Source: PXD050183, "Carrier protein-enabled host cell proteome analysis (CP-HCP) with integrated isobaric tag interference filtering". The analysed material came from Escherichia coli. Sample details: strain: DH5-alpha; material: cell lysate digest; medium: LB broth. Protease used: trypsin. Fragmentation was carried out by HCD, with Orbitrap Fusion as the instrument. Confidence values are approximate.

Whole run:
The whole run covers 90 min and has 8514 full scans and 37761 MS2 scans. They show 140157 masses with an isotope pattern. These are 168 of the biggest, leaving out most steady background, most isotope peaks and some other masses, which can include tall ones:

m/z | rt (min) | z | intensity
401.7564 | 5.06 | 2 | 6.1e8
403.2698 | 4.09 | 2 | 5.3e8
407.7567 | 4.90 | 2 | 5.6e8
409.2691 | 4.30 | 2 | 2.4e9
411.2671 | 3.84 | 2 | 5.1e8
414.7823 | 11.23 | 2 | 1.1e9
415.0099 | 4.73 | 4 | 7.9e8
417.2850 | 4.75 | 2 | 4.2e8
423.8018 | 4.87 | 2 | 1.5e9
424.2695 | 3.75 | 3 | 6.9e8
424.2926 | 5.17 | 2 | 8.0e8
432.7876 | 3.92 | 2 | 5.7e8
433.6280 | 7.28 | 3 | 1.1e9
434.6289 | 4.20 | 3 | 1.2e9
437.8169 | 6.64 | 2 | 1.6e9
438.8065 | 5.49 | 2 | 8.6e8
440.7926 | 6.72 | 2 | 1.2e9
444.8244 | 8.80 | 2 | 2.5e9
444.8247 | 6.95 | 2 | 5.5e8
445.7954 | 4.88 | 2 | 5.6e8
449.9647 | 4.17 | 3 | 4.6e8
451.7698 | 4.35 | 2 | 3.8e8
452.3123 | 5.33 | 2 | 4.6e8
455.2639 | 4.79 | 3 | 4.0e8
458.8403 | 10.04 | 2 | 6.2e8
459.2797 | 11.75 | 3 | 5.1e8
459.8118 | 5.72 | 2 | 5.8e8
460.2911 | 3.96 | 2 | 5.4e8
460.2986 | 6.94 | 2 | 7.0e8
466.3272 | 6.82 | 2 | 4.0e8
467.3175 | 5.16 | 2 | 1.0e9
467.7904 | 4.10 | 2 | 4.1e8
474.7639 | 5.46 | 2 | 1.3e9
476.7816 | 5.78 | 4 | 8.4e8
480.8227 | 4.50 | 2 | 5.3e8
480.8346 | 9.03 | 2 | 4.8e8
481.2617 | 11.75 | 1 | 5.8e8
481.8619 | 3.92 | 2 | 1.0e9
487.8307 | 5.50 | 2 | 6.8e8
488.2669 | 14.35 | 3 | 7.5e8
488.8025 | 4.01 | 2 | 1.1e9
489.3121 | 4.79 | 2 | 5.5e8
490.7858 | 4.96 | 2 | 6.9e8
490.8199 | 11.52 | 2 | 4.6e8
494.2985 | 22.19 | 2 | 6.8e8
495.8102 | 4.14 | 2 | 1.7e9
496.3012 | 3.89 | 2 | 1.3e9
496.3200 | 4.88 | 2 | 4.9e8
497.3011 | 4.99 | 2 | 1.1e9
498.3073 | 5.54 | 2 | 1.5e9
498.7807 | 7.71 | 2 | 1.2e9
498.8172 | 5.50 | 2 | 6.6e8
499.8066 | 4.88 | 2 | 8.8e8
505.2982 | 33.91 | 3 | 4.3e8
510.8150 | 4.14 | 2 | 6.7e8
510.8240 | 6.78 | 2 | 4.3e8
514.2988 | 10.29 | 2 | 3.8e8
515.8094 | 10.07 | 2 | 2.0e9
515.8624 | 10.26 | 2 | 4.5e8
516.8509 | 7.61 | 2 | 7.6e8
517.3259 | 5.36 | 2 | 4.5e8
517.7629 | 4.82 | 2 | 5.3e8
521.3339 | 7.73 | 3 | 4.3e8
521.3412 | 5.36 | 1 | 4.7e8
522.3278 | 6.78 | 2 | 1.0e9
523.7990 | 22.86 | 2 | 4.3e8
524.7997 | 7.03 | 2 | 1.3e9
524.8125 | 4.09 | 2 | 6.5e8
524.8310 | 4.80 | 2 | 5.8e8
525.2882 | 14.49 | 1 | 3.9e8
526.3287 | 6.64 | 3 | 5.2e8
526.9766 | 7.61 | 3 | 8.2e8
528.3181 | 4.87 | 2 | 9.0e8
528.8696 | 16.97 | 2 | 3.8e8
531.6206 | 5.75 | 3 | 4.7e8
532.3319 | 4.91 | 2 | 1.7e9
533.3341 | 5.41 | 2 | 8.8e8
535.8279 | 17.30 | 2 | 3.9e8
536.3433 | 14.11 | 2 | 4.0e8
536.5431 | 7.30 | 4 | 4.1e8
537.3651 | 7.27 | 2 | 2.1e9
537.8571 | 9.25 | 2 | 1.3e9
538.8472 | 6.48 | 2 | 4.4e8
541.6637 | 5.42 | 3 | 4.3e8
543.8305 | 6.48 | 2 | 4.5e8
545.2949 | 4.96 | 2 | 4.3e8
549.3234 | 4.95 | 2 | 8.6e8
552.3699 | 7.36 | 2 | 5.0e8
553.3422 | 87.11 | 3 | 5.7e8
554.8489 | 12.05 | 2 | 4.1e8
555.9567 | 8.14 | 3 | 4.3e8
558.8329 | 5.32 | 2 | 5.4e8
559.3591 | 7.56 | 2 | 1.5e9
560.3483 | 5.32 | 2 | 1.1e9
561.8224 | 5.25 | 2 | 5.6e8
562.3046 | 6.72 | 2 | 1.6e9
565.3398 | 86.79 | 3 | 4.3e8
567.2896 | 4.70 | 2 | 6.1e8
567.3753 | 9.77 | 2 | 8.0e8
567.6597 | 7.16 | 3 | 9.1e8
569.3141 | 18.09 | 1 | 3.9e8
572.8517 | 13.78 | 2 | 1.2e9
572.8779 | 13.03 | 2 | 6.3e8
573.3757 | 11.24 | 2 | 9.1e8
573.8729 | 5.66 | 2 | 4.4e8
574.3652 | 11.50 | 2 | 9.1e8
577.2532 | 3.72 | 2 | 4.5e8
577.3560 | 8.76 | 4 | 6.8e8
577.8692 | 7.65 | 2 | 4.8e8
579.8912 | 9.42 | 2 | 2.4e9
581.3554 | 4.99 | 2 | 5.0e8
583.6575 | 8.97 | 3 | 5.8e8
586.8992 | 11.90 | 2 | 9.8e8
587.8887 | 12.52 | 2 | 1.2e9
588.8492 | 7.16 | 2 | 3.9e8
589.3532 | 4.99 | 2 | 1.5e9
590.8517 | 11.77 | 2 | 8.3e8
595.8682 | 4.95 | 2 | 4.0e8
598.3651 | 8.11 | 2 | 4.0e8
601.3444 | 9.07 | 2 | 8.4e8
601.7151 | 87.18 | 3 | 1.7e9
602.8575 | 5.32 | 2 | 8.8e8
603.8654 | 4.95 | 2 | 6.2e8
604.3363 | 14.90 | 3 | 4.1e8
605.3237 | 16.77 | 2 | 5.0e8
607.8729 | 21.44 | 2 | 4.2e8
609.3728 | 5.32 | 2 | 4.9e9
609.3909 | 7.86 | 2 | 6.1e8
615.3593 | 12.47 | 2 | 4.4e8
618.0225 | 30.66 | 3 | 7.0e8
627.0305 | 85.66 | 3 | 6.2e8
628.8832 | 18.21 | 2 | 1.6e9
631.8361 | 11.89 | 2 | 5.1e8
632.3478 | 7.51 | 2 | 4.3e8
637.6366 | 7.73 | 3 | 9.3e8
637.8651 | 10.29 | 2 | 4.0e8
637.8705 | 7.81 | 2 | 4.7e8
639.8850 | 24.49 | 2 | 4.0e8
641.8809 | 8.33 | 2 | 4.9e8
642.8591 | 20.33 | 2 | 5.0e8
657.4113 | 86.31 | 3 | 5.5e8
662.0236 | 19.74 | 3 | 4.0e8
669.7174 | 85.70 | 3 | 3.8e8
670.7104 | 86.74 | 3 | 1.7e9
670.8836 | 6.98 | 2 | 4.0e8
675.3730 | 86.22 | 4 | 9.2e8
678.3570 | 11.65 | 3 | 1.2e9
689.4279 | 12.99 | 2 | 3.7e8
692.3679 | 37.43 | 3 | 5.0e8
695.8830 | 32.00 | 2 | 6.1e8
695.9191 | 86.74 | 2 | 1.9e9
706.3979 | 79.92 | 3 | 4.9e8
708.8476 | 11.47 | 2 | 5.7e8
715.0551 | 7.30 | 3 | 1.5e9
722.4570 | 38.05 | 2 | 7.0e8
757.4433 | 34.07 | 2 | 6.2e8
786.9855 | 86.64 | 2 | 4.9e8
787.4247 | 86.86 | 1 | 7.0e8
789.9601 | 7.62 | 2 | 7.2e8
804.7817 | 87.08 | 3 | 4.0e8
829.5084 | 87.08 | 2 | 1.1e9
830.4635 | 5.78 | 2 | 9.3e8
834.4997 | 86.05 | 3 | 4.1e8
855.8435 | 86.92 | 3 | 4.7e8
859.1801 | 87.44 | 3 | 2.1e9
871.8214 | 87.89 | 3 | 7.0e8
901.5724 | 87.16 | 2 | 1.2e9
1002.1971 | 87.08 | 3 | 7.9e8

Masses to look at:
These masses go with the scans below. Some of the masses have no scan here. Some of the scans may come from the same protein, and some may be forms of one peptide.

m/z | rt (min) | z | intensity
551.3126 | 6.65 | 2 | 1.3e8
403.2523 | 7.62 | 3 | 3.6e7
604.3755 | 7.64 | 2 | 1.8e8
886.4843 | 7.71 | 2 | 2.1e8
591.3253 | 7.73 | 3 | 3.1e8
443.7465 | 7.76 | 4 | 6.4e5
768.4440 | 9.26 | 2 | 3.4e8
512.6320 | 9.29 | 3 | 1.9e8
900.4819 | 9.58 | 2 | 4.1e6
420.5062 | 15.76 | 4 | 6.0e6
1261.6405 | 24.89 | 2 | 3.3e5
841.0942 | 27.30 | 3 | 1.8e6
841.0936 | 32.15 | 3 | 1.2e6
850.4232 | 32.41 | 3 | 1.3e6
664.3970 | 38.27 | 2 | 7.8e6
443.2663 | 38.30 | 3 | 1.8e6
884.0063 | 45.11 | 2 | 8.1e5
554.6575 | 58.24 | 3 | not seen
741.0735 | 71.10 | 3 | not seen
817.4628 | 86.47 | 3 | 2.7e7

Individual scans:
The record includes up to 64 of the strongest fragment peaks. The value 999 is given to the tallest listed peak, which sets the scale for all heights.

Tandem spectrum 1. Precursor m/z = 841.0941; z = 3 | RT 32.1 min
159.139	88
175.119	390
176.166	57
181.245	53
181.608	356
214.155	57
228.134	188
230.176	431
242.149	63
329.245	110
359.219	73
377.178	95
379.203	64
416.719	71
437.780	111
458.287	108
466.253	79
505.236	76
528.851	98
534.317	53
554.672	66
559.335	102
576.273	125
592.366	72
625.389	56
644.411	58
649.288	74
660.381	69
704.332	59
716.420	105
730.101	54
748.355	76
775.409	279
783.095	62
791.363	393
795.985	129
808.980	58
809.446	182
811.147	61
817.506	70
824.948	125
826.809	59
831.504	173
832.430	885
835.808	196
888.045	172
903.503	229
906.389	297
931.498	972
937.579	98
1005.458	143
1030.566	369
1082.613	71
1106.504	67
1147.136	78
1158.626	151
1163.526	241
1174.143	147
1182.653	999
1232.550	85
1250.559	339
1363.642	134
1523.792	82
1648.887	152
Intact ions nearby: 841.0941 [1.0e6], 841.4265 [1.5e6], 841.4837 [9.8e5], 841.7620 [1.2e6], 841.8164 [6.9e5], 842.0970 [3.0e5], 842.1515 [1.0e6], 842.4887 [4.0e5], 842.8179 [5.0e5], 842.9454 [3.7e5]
Identified fragments:
ion	m/z
y_1	175.119
y_3	377.178
y_4	505.236
y_5	576.273
y_6	704.332
y_7	791.363
y_8	906.389
y_9	1005.458
y_10	1106.504
y_11	1163.526
y_12	1250.559
y_13	1363.642
b_2	458.287
b_3	559.335
b_4	660.381
b_5	775.409
b_6	832.430
b_7	931.498
b_8	1030.566
b_9	1158.626
y_12-H2O	1232.550
a_7	903.503
internal QL-CO	214.155
internal VQ	228.134
internal QL	242.149
Plausible peptides: {"(tmt)-VETTDGVVQLSGTVDSQAQSDR": 0.99}

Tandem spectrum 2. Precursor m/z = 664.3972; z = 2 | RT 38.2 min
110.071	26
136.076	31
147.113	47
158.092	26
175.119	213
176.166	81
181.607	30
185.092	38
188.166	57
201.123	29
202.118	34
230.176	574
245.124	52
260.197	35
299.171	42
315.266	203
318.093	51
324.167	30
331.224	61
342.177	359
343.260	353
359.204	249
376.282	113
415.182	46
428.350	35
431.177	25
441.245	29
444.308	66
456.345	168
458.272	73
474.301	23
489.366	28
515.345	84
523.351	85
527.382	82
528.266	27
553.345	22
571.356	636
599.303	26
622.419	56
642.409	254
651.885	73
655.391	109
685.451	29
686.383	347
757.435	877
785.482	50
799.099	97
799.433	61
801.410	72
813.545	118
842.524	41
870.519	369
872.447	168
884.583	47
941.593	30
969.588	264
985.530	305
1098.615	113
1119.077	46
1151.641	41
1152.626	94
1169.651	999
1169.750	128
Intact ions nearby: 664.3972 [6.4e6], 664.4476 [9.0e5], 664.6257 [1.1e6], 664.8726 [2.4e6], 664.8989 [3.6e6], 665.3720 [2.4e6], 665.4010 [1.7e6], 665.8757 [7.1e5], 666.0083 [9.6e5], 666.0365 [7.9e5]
Identified fragments:
ion	m/z
y_1	175.119
y_3	359.204
y_4	458.272
y_5	571.356
y_6	686.383
y_7	801.410
y_8	872.447
y_9	985.530
b_4	642.409
b_5	757.435
b_6	870.519
b_7	969.588
y_1-NH3	158.092
y_2-NH3	245.124
y_3-NH3	342.177
y_4-NH3	441.245
y_5-H2O	553.345
a_6	842.524
a_7	941.593
parent-H2O++	655.391
internal PS	185.092
internal LADD	415.182
Plausible peptides: {"(tmt)-LLADDIVPSR": 0.99}

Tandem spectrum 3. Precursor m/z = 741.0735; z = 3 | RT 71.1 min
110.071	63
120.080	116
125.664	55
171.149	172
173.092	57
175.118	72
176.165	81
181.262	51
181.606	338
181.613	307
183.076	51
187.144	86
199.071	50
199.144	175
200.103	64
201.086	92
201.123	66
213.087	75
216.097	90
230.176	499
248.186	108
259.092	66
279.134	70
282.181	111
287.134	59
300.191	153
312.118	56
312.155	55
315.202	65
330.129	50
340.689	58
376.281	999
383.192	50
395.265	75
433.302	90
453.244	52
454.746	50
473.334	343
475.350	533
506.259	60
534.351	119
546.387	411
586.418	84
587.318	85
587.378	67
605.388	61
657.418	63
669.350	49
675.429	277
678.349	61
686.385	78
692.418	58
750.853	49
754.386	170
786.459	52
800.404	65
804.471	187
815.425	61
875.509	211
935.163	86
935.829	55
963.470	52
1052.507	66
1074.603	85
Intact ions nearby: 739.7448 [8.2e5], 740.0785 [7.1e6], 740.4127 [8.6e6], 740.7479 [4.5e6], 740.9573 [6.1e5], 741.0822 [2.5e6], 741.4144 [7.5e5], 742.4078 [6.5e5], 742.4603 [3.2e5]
Identified fragments:
ion	m/z
y_1	376.281
y_2	475.350
y_3	546.387
y_4	675.429
y_5	804.471
y_6	875.509
y_8	1074.603
b_2	199.144
b_3	300.191
y_4-H2O	657.418
y_5-H2O	786.459
b_3-H2O	282.181
b_4-H2O	395.265
b_7-H2O	686.385
a_2	171.149
internal AE-CO	173.092
internal AE-H2O	183.076
internal QA	200.103
internal AE	201.086
internal VT	201.123
internal SQ	216.097
internal EE	259.092
internal SQA	287.134
internal AEE	330.129
imm F	120.080
Plausible peptides: {"VVTLSGFVESQAQAEEAVK(tmt)": 0.99}

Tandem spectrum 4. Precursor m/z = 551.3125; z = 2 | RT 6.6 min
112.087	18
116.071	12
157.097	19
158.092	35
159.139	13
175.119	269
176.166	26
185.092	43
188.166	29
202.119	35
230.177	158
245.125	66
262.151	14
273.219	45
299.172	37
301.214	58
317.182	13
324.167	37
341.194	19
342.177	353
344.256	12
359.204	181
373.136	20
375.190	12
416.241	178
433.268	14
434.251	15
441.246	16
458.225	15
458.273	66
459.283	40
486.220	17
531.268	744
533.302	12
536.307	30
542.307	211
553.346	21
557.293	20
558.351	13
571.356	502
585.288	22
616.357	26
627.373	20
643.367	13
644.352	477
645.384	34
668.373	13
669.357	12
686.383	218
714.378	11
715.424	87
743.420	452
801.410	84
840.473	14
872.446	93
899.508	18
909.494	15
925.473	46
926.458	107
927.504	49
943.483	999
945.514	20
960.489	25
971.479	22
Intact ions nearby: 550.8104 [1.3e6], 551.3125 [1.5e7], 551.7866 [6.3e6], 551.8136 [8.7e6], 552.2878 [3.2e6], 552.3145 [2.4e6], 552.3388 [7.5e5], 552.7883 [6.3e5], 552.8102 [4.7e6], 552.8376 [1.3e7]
Compared with scan 2, the neutral mass is about 226.17 Da lighter. The peaks in common include that scan's y_1, y_3, y_4, y_5, y_6 and y_7. Shifted by that mass: that scan's b_6 to 644.352 (b_4 here), b_7 to 743.420 (b_5 here).
Identified fragments:
ion	m/z
y_1	175.119
y_2	262.151
y_3	359.204
y_4	458.273
y_5	571.356
y_6	686.383
y_7	801.410
b_4	644.352
b_5	743.420
b_6	840.473
b_7	927.504
y_1-NH3	158.092
y_2-NH3	245.125
y_3-H2O	341.194
y_3-NH3	342.177
y_4-NH3	441.246
y_5-H2O	553.346
y_6-H2O	668.373
y_6-NH3	669.357
b_7-H2O	909.494
a_5	715.424
a_7	899.508
parent-H2O++	542.307
internal PS-CO	157.097
internal PS	185.092
imm R-NH3	112.087
Plausible peptides: {"(tmt)-ADDIVPSR": 0.99}

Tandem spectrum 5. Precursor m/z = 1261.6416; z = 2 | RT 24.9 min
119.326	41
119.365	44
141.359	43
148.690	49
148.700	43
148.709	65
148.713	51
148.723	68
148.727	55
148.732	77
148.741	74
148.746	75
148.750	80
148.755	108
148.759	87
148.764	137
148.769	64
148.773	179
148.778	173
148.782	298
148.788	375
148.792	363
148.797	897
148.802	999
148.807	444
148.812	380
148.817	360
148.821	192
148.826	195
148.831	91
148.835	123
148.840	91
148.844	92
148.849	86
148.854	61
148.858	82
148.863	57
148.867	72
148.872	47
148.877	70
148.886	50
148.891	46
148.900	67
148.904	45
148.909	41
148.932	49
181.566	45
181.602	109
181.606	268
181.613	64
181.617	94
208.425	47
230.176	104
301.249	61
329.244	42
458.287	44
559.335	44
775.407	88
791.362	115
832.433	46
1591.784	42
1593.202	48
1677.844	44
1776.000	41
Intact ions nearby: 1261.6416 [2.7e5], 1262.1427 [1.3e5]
Identified fragments:
ion	m/z
y_7	791.362
b_1	329.244
b_2	458.287
b_3	559.335
b_5	775.407
b_6	832.433
a_1	301.249
Plausible peptides: {"(tmt)-VETTDGVVQLSGTVDSQAQSDR with an M+1 precursor": 0.55}

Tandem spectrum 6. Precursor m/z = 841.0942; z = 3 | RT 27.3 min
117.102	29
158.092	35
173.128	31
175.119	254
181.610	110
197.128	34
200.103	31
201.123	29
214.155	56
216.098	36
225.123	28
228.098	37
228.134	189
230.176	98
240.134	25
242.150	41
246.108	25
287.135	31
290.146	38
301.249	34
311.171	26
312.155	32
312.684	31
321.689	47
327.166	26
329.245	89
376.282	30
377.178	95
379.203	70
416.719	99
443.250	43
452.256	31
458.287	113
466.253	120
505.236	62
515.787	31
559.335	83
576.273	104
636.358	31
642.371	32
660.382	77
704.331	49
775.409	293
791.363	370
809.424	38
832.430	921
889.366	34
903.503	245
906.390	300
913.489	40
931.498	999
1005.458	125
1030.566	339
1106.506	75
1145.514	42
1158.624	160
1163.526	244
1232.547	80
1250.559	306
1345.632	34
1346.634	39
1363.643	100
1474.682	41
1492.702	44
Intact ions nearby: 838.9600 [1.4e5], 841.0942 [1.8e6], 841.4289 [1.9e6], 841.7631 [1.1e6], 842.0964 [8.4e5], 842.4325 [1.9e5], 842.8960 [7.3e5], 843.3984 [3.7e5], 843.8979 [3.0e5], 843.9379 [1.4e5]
Same precursor as scan 1, but 5 min earlier. Shared peaks include that scan's y_6, y_7, y_8, y_9, y_10, y_11, y_12 and y_13.
Identified fragments:
ion	m/z
y_1	175.119
y_2	290.146
y_3	377.178
y_4	505.236
y_5	576.273
y_6	704.331
y_7	791.363
y_8	906.390
y_9	1005.458
y_10	1106.506
y_11	1163.526
y_12	1250.559
y_13	1363.643
b_4	660.382
b_5	775.409
b_6	832.430
b_7	931.498
b_8	1030.566
b_9	1158.624
y_1-NH3	158.092
y_8-NH3	889.366
y_11-H2O	1145.514
y_12-H2O	1232.547
y_13-H2O	1345.632
y_14-NH3	1474.682
b_4-H2O	642.371
b_7-H2O	913.489
a_7	903.503
internal LS-CO	173.128
internal QA	200.103
internal LS	201.123
internal QL-CO	214.155
internal SQ	216.098
internal SGT-H2O	228.098
internal VQ	228.134
internal QL	242.150
internal SGT	246.108
internal SQA	287.135
y_13-H2O isotope	1346.634
Plausible peptides: {"(tmt)-VETTDGVVQLSGTVDSQAQSDR": 0.99}

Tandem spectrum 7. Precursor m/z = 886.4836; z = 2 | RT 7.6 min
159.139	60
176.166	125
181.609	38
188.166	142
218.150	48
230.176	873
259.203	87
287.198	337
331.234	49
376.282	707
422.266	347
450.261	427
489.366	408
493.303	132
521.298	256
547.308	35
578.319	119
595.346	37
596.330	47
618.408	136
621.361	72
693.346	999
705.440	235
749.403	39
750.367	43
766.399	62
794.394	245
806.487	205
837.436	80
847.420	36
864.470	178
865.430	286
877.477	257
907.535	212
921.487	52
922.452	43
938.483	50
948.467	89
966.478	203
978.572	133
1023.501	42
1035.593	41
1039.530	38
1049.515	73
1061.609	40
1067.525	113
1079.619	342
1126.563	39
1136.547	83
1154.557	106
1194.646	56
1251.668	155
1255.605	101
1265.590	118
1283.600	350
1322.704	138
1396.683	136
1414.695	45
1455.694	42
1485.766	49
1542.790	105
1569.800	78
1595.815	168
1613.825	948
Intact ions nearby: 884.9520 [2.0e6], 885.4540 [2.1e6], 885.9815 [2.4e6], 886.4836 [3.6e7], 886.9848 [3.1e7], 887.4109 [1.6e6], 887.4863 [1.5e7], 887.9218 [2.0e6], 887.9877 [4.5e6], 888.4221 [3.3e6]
Identified fragments:
ion	m/z
y_1	376.282
y_2	489.366
y_3	618.408
y_4	705.440
y_5	806.487
y_6	907.535
y_7	978.572
y_8	1079.619
y_9	1194.646
y_10	1251.668
y_11	1322.704
y_12	1485.766
b_1	287.198
b_2	450.261
b_3	521.298
b_4	578.319
b_5	693.346
b_6	794.394
b_7	865.430
b_8	966.478
b_9	1067.525
b_10	1154.557
b_11	1283.600
b_12	1396.683
y_8-H2O	1061.609
b_7-H2O	847.420
b_8-H2O	948.467
b_9-H2O	1049.515
b_10-H2O	1136.547
b_11-H2O	1265.590
a_1	259.203
a_2	422.266
a_3	493.303
a_6	766.399
a_7	837.436
a_8	938.483
a_9	1039.530
a_10	1126.563
a_11	1255.605
parent-H2O++	877.477
Plausible peptides: {"(tmt)-GYAGDTATTSEIK(tmt)": 0.99}

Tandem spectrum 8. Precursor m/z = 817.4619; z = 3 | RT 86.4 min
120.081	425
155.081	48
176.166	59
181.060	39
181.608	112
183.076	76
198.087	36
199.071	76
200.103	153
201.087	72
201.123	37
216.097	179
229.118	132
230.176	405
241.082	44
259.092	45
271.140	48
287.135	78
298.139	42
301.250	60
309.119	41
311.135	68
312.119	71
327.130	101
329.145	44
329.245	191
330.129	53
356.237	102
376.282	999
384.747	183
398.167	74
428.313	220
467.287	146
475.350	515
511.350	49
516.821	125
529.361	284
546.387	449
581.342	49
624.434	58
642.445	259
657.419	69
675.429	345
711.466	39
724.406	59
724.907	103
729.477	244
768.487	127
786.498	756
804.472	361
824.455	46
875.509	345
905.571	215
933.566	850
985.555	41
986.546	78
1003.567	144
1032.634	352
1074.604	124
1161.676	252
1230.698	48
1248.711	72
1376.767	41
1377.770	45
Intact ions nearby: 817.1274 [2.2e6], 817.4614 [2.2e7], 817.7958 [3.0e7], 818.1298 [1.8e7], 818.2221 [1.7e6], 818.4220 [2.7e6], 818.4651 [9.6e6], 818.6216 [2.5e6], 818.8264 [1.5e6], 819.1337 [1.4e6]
Compared with scan 3, this peptide measures about 229.17 Da heavier. Shared peaks include that scan's y_1, y_2, y_3, y_4, y_5, y_6 and y_8. Shifted by that mass: scan 3's b_2 to 428.313, b_3 to 529.361.
Identified fragments:
ion	m/z
y_1	376.282
y_2	475.350
y_3	546.387
y_4	675.429
y_5	804.472
y_6	875.509
y_7	1003.567
y_8	1074.604
b_1	329.245
b_2	428.313
b_3	529.361
b_4	642.445
b_5	729.477
b_6	786.498
b_7	933.566
b_8	1032.634
b_9	1161.676
b_10	1248.711
b_11	1376.767
y_4-H2O	657.419
y_7-H2O	985.555
y_7-NH3	986.546
b_3-H2O	511.350
b_4-H2O	624.434
b_5-H2O	711.466
b_6-H2O	768.487
b_10-H2O	1230.698
a_1	301.250
a_7	905.571
internal AE-H2O	183.076
internal SQ-H2O	198.087
internal QA	200.103
internal AE	201.087
internal VT	201.123
internal SQ	216.097
internal VE	229.118
internal EE-H2O	241.082
internal EE	259.092
internal AQA	271.140
internal SQA	287.135
internal QAE-H2O	311.135
internal AEE-H2O	312.119
internal QAE	329.145
internal AEE	330.129
imm F	120.081
b_11 isotope	1377.770
Plausible peptides: {"(tmt)-VVTLSGFVESQAQAEEAVK(tmt)": 0.99}

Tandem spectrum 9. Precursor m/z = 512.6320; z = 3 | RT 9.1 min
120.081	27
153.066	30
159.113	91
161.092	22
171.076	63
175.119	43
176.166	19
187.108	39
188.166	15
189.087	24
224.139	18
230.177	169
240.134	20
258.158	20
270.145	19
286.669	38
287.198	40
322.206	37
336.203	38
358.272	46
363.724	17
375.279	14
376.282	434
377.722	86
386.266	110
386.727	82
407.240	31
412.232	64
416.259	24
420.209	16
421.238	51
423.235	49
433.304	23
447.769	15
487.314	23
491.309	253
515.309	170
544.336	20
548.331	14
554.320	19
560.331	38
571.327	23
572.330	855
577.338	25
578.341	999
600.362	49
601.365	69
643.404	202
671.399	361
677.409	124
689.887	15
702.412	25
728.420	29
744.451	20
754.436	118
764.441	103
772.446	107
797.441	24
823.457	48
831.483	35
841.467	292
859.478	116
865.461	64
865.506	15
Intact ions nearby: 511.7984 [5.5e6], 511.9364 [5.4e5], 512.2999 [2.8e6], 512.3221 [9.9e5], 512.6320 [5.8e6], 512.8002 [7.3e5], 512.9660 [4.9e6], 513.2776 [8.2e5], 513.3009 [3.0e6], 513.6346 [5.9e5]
Identified fragments:
ion	m/z
y_1	376.282
y_2	491.309
y_3	578.341
y_4	677.409
y_5	764.441
y_6	865.506
b_1	287.198
b_2	386.266
b_3	515.309
b_4	572.330
b_5	671.399
b_6	772.446
b_7	859.478
y_3-H2O	560.331
b_4-H2O	554.320
b_6-H2O	754.436
b_7-H2O	841.467
a_2	358.272
a_3	487.314
a_4	544.336
a_5	643.404
a_6	744.451
a_7	831.483
internal SV-CO	159.113
internal TS-CO	161.092
internal TS-H2O	171.076
internal SV	187.108
internal TS	189.087
Plausible peptides: {"(tmt)-GVEGVTSVSDK(tmt)": 0.99}

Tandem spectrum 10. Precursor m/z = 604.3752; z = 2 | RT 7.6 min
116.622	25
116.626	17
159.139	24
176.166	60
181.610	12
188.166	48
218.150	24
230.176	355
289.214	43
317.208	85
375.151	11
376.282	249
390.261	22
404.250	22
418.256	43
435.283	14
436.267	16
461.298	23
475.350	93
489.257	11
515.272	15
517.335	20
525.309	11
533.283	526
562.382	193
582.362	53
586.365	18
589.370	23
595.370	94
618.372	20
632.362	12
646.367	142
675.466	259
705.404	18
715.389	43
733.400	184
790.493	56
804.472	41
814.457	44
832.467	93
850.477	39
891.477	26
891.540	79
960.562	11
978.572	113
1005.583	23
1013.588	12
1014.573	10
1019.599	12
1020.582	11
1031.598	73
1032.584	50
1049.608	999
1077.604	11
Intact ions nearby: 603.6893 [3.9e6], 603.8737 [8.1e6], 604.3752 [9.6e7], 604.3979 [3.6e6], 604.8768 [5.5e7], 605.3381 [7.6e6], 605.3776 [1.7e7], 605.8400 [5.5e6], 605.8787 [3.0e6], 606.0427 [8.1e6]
Identified fragments:
ion	m/z
y_1	376.282
y_2	475.350
y_3	562.382
y_4	675.466
y_5	790.493
y_6	891.540
b_1	317.208
b_2	418.256
b_3	533.283
b_4	646.367
b_5	733.400
b_6	832.467
b_3-H2O	515.272
b_5-H2O	715.389
b_6-H2O	814.457
a_1	289.214
a_2	390.261
a_4	618.372
a_5	705.404
a_6	804.472
parent-H2O++	595.370
Plausible peptides: {"(tmt)-STDISVK(tmt)": 0.99}

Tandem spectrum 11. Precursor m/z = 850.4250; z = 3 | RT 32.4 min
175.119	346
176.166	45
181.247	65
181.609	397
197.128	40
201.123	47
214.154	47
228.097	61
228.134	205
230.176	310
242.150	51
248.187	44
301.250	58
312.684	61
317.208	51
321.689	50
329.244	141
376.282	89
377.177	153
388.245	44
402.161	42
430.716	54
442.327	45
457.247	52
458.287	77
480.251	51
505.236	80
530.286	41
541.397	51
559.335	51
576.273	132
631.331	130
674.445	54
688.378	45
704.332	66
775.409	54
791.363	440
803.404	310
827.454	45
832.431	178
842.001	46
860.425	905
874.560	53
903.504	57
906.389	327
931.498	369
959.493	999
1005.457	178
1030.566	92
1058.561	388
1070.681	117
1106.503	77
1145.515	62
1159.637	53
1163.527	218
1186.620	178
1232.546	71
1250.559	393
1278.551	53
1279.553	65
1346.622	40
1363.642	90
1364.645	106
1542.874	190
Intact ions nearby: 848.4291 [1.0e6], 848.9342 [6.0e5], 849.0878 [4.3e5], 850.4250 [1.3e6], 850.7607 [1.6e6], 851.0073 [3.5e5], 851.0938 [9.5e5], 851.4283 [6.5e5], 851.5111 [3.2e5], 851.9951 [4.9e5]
Against scan 6, the neutral mass is about 27.99 Da heavier. Shared peaks include scan 6's y_6, y_7, y_8, y_9, y_10, y_11, y_12 and y_13. Moved by the same mass: scan 6's b_4 to 688.378, b_5 to 803.404, b_6 to 860.425, b_7 to 959.493, b_8 to 1058.561.
Identified fragments:
ion	m/z
y_1	175.119
y_3	377.177
y_4	505.236
y_5	576.273
y_6	704.332
y_7	791.363
y_8	906.389
y_9	1005.457
y_10	1106.503
y_11	1163.527
y_12	1250.559
y_13	1363.642
b_2	458.287
b_3	559.335
b_4	688.378
b_5	803.404
b_6	860.425
b_7	959.493
b_8	1058.561
b_9	1186.620
y_11-H2O	1145.515
y_12-H2O	1232.546
y_13-NH3	1346.622
a_7	931.498
a_8	1030.566
internal LS	201.123
internal QL-CO	214.154
internal VQ	228.134
internal QL	242.150
internal DSQA	402.161
y_13 isotope	1364.645
Plausible peptides: {"(tmt)-VETT(fo)DGVVQLSGTVDSQAQSDR": 0.80, "(tmt)-VET(fo)TDGVVQLSGTVDSQAQSDR": 0.10}
The peaks do not settle the modification site.

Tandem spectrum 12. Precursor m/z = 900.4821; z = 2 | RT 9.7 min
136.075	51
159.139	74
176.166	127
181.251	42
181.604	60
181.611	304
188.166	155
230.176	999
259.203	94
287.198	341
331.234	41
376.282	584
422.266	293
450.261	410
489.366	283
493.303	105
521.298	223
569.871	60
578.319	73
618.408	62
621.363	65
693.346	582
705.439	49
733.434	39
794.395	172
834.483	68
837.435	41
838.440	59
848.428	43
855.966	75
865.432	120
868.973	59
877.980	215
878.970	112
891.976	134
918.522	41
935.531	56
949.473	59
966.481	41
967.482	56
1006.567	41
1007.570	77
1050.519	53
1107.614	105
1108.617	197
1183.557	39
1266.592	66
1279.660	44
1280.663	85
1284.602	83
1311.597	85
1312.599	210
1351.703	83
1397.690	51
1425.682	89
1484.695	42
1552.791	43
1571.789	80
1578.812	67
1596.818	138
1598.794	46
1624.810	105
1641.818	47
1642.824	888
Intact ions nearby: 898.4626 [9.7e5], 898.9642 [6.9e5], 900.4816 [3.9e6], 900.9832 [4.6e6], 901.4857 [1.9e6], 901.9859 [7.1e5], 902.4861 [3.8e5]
Against scan 7, the neutral mass is about 28.00 Da heavier. Recurring here: that scan's b_5, b_6, b_7, b_8, y_1, y_2, y_3 and y_4. Shifted by that mass: scan 7's b_11 to 1311.597, y_5 to 834.483, y_6 to 935.531, y_7 to 1006.567, y_8 to 1107.614.
Identified fragments:
ion	m/z
y_1	376.282
y_2	489.366
y_3	618.408
y_4	705.439
y_5	834.483
y_6	935.531
y_7	1006.567
y_8	1107.614
y_10	1279.660
b_1	287.198
b_2	450.261
b_3	521.298
b_4	578.319
b_5	693.346
b_6	794.395
b_7	865.432
b_8	966.481
b_11	1311.597
a_1	259.203
a_2	422.266
a_3	493.303
a_7	837.435
parent-NH3++	891.976
imm Y	136.075
Plausible peptides: {"(tmt)-GYAGDTATT(fo)SEIK(tmt)": 0.70, "(tmt)-GYAGDTATTS(fo)EIK(tmt)": 0.20}
The peaks do not settle the modification site.

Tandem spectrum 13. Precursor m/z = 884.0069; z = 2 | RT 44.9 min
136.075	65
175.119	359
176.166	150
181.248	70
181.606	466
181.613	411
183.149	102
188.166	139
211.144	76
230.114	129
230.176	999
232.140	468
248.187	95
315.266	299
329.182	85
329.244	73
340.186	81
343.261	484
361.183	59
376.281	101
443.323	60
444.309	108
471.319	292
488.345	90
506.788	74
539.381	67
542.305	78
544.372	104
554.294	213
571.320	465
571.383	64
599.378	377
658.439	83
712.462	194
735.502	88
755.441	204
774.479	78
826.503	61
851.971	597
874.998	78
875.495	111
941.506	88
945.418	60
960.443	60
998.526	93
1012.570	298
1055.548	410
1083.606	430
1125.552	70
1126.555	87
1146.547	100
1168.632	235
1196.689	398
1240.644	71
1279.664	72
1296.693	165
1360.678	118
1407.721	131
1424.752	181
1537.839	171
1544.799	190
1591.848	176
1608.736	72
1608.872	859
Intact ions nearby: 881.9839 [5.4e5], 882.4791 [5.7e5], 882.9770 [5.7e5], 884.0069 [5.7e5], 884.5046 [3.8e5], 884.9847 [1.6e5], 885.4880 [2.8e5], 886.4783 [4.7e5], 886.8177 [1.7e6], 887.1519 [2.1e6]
Identified fragments:
ion	m/z
y_1	175.119
y_2	232.140
y_3	361.183
y_5	571.320
y_7	755.441
y_9	941.506
y_10	998.526
y_11	1055.548
y_12	1168.632
y_13	1296.693
y_14	1424.752
b_1	343.261
b_2	471.319
b_3	599.378
b_4	712.462
b_6	826.503
b_8	1012.570
b_9	1083.606
b_10	1196.689
y_5-NH3	554.294
y_13-NH3	1279.664
y_14-NH3	1407.721
a_1	315.266
a_2	443.323
a_3	571.383
parent-H2O++	874.998
parent-NH3++	875.495
internal IP-CO	183.149
internal IP	211.144
internal PLE	340.186
Plausible peptides: {"(tmt)-LQQLGGGEAIPLEGR": 0.99}

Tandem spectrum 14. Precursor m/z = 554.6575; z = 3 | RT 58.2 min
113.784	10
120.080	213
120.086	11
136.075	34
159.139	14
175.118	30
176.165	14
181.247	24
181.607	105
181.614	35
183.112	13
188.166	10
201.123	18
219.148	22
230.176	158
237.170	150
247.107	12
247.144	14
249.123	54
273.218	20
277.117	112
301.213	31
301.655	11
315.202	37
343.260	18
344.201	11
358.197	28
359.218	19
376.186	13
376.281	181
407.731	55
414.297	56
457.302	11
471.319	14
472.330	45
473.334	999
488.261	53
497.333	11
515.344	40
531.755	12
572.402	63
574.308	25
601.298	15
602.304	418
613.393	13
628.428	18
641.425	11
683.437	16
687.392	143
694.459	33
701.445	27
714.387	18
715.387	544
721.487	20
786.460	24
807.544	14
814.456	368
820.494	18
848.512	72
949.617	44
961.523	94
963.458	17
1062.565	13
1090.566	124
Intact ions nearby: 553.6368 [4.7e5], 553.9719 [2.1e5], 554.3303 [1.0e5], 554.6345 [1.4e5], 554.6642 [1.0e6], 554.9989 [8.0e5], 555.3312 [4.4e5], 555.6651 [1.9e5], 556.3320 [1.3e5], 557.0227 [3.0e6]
Identified fragments:
ion	m/z
y_1	376.281
y_2	473.334
y_2++	237.170
y_3	572.402
y_4	701.445
y_5	848.512
b_1	359.218
b_2	488.261
b_3	602.304
b_4	715.387
b_5	814.456
b_6	961.523
b_7	1090.566
y_4-H2O	683.437
a_3	574.308
a_4	687.392
a_5	786.460
internal VF	247.144
imm F	120.080
Plausible peptides: {"(tmt)-EENIVFEVPK(tmt)": 0.99}

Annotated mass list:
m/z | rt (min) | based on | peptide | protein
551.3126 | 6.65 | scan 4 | (tmt)-ADDIVPSR | osmY
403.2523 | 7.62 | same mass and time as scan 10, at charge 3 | (tmt)-STDISVK(tmt) | osmY
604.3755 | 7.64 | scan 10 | (tmt)-STDISVK(tmt) | osmY
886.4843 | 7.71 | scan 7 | (tmt)-GYAGDTATTSEIK(tmt) | osmY
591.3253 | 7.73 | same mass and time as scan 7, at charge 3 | (tmt)-GYAGDTATTSEIK(tmt) | osmY
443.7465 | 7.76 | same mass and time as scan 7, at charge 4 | (tmt)-GYAGDTATTSEIK(tmt) | osmY
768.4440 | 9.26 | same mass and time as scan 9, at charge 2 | (tmt)-GVEGVTSVSDK(tmt) | osmY
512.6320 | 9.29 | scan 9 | (tmt)-GVEGVTSVSDK(tmt) | osmY
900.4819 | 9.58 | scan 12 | (tmt)-GYAGDTATT(fo)SEIK(tmt) (site uncertain) | osmY
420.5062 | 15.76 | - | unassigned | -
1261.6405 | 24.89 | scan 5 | (tmt)-VETTDGVVQLSGTVDSQAQSDR with an M+1 precursor (uncertain) | osmY, if the peptide is right
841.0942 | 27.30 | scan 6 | (tmt)-VETTDGVVQLSGTVDSQAQSDR | osmY
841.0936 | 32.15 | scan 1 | (tmt)-VETTDGVVQLSGTVDSQAQSDR | osmY
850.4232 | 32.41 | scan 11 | (tmt)-VETT(fo)DGVVQLSGTVDSQAQSDR (site uncertain) | osmY
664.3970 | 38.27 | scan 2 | (tmt)-LLADDIVPSR | osmY
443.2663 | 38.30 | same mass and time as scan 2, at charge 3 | (tmt)-LLADDIVPSR | osmY
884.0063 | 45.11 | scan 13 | (tmt)-LQQLGGGEAIPLEGR | ispH
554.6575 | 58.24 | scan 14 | (tmt)-EENIVFEVPK(tmt) | ispH
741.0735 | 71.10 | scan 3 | VVTLSGFVESQAQAEEAVK(tmt) | osmY
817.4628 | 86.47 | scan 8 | (tmt)-VVTLSGFVESQAQAEEAVK(tmt) | osmY

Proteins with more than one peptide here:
- Scans 1, 2, 3, 4, 6, 7, 8, 9, 10, 11 and 12: 7 peptides of Osmotically-inducible protein Y (osmY, P0AFH8). These scans cover residues 75-81, 86-104, 108-118, 131-143, 146-155 and 159-180 of its 201 residues. Scan 5 may belong here too.
- Scans 13 and 14: 2 peptides of 4-hydroxy-3-methylbut-2-enyl diphosphate reductase (ispH, P62625). These scans cover residues 282-306 of its 316 residues.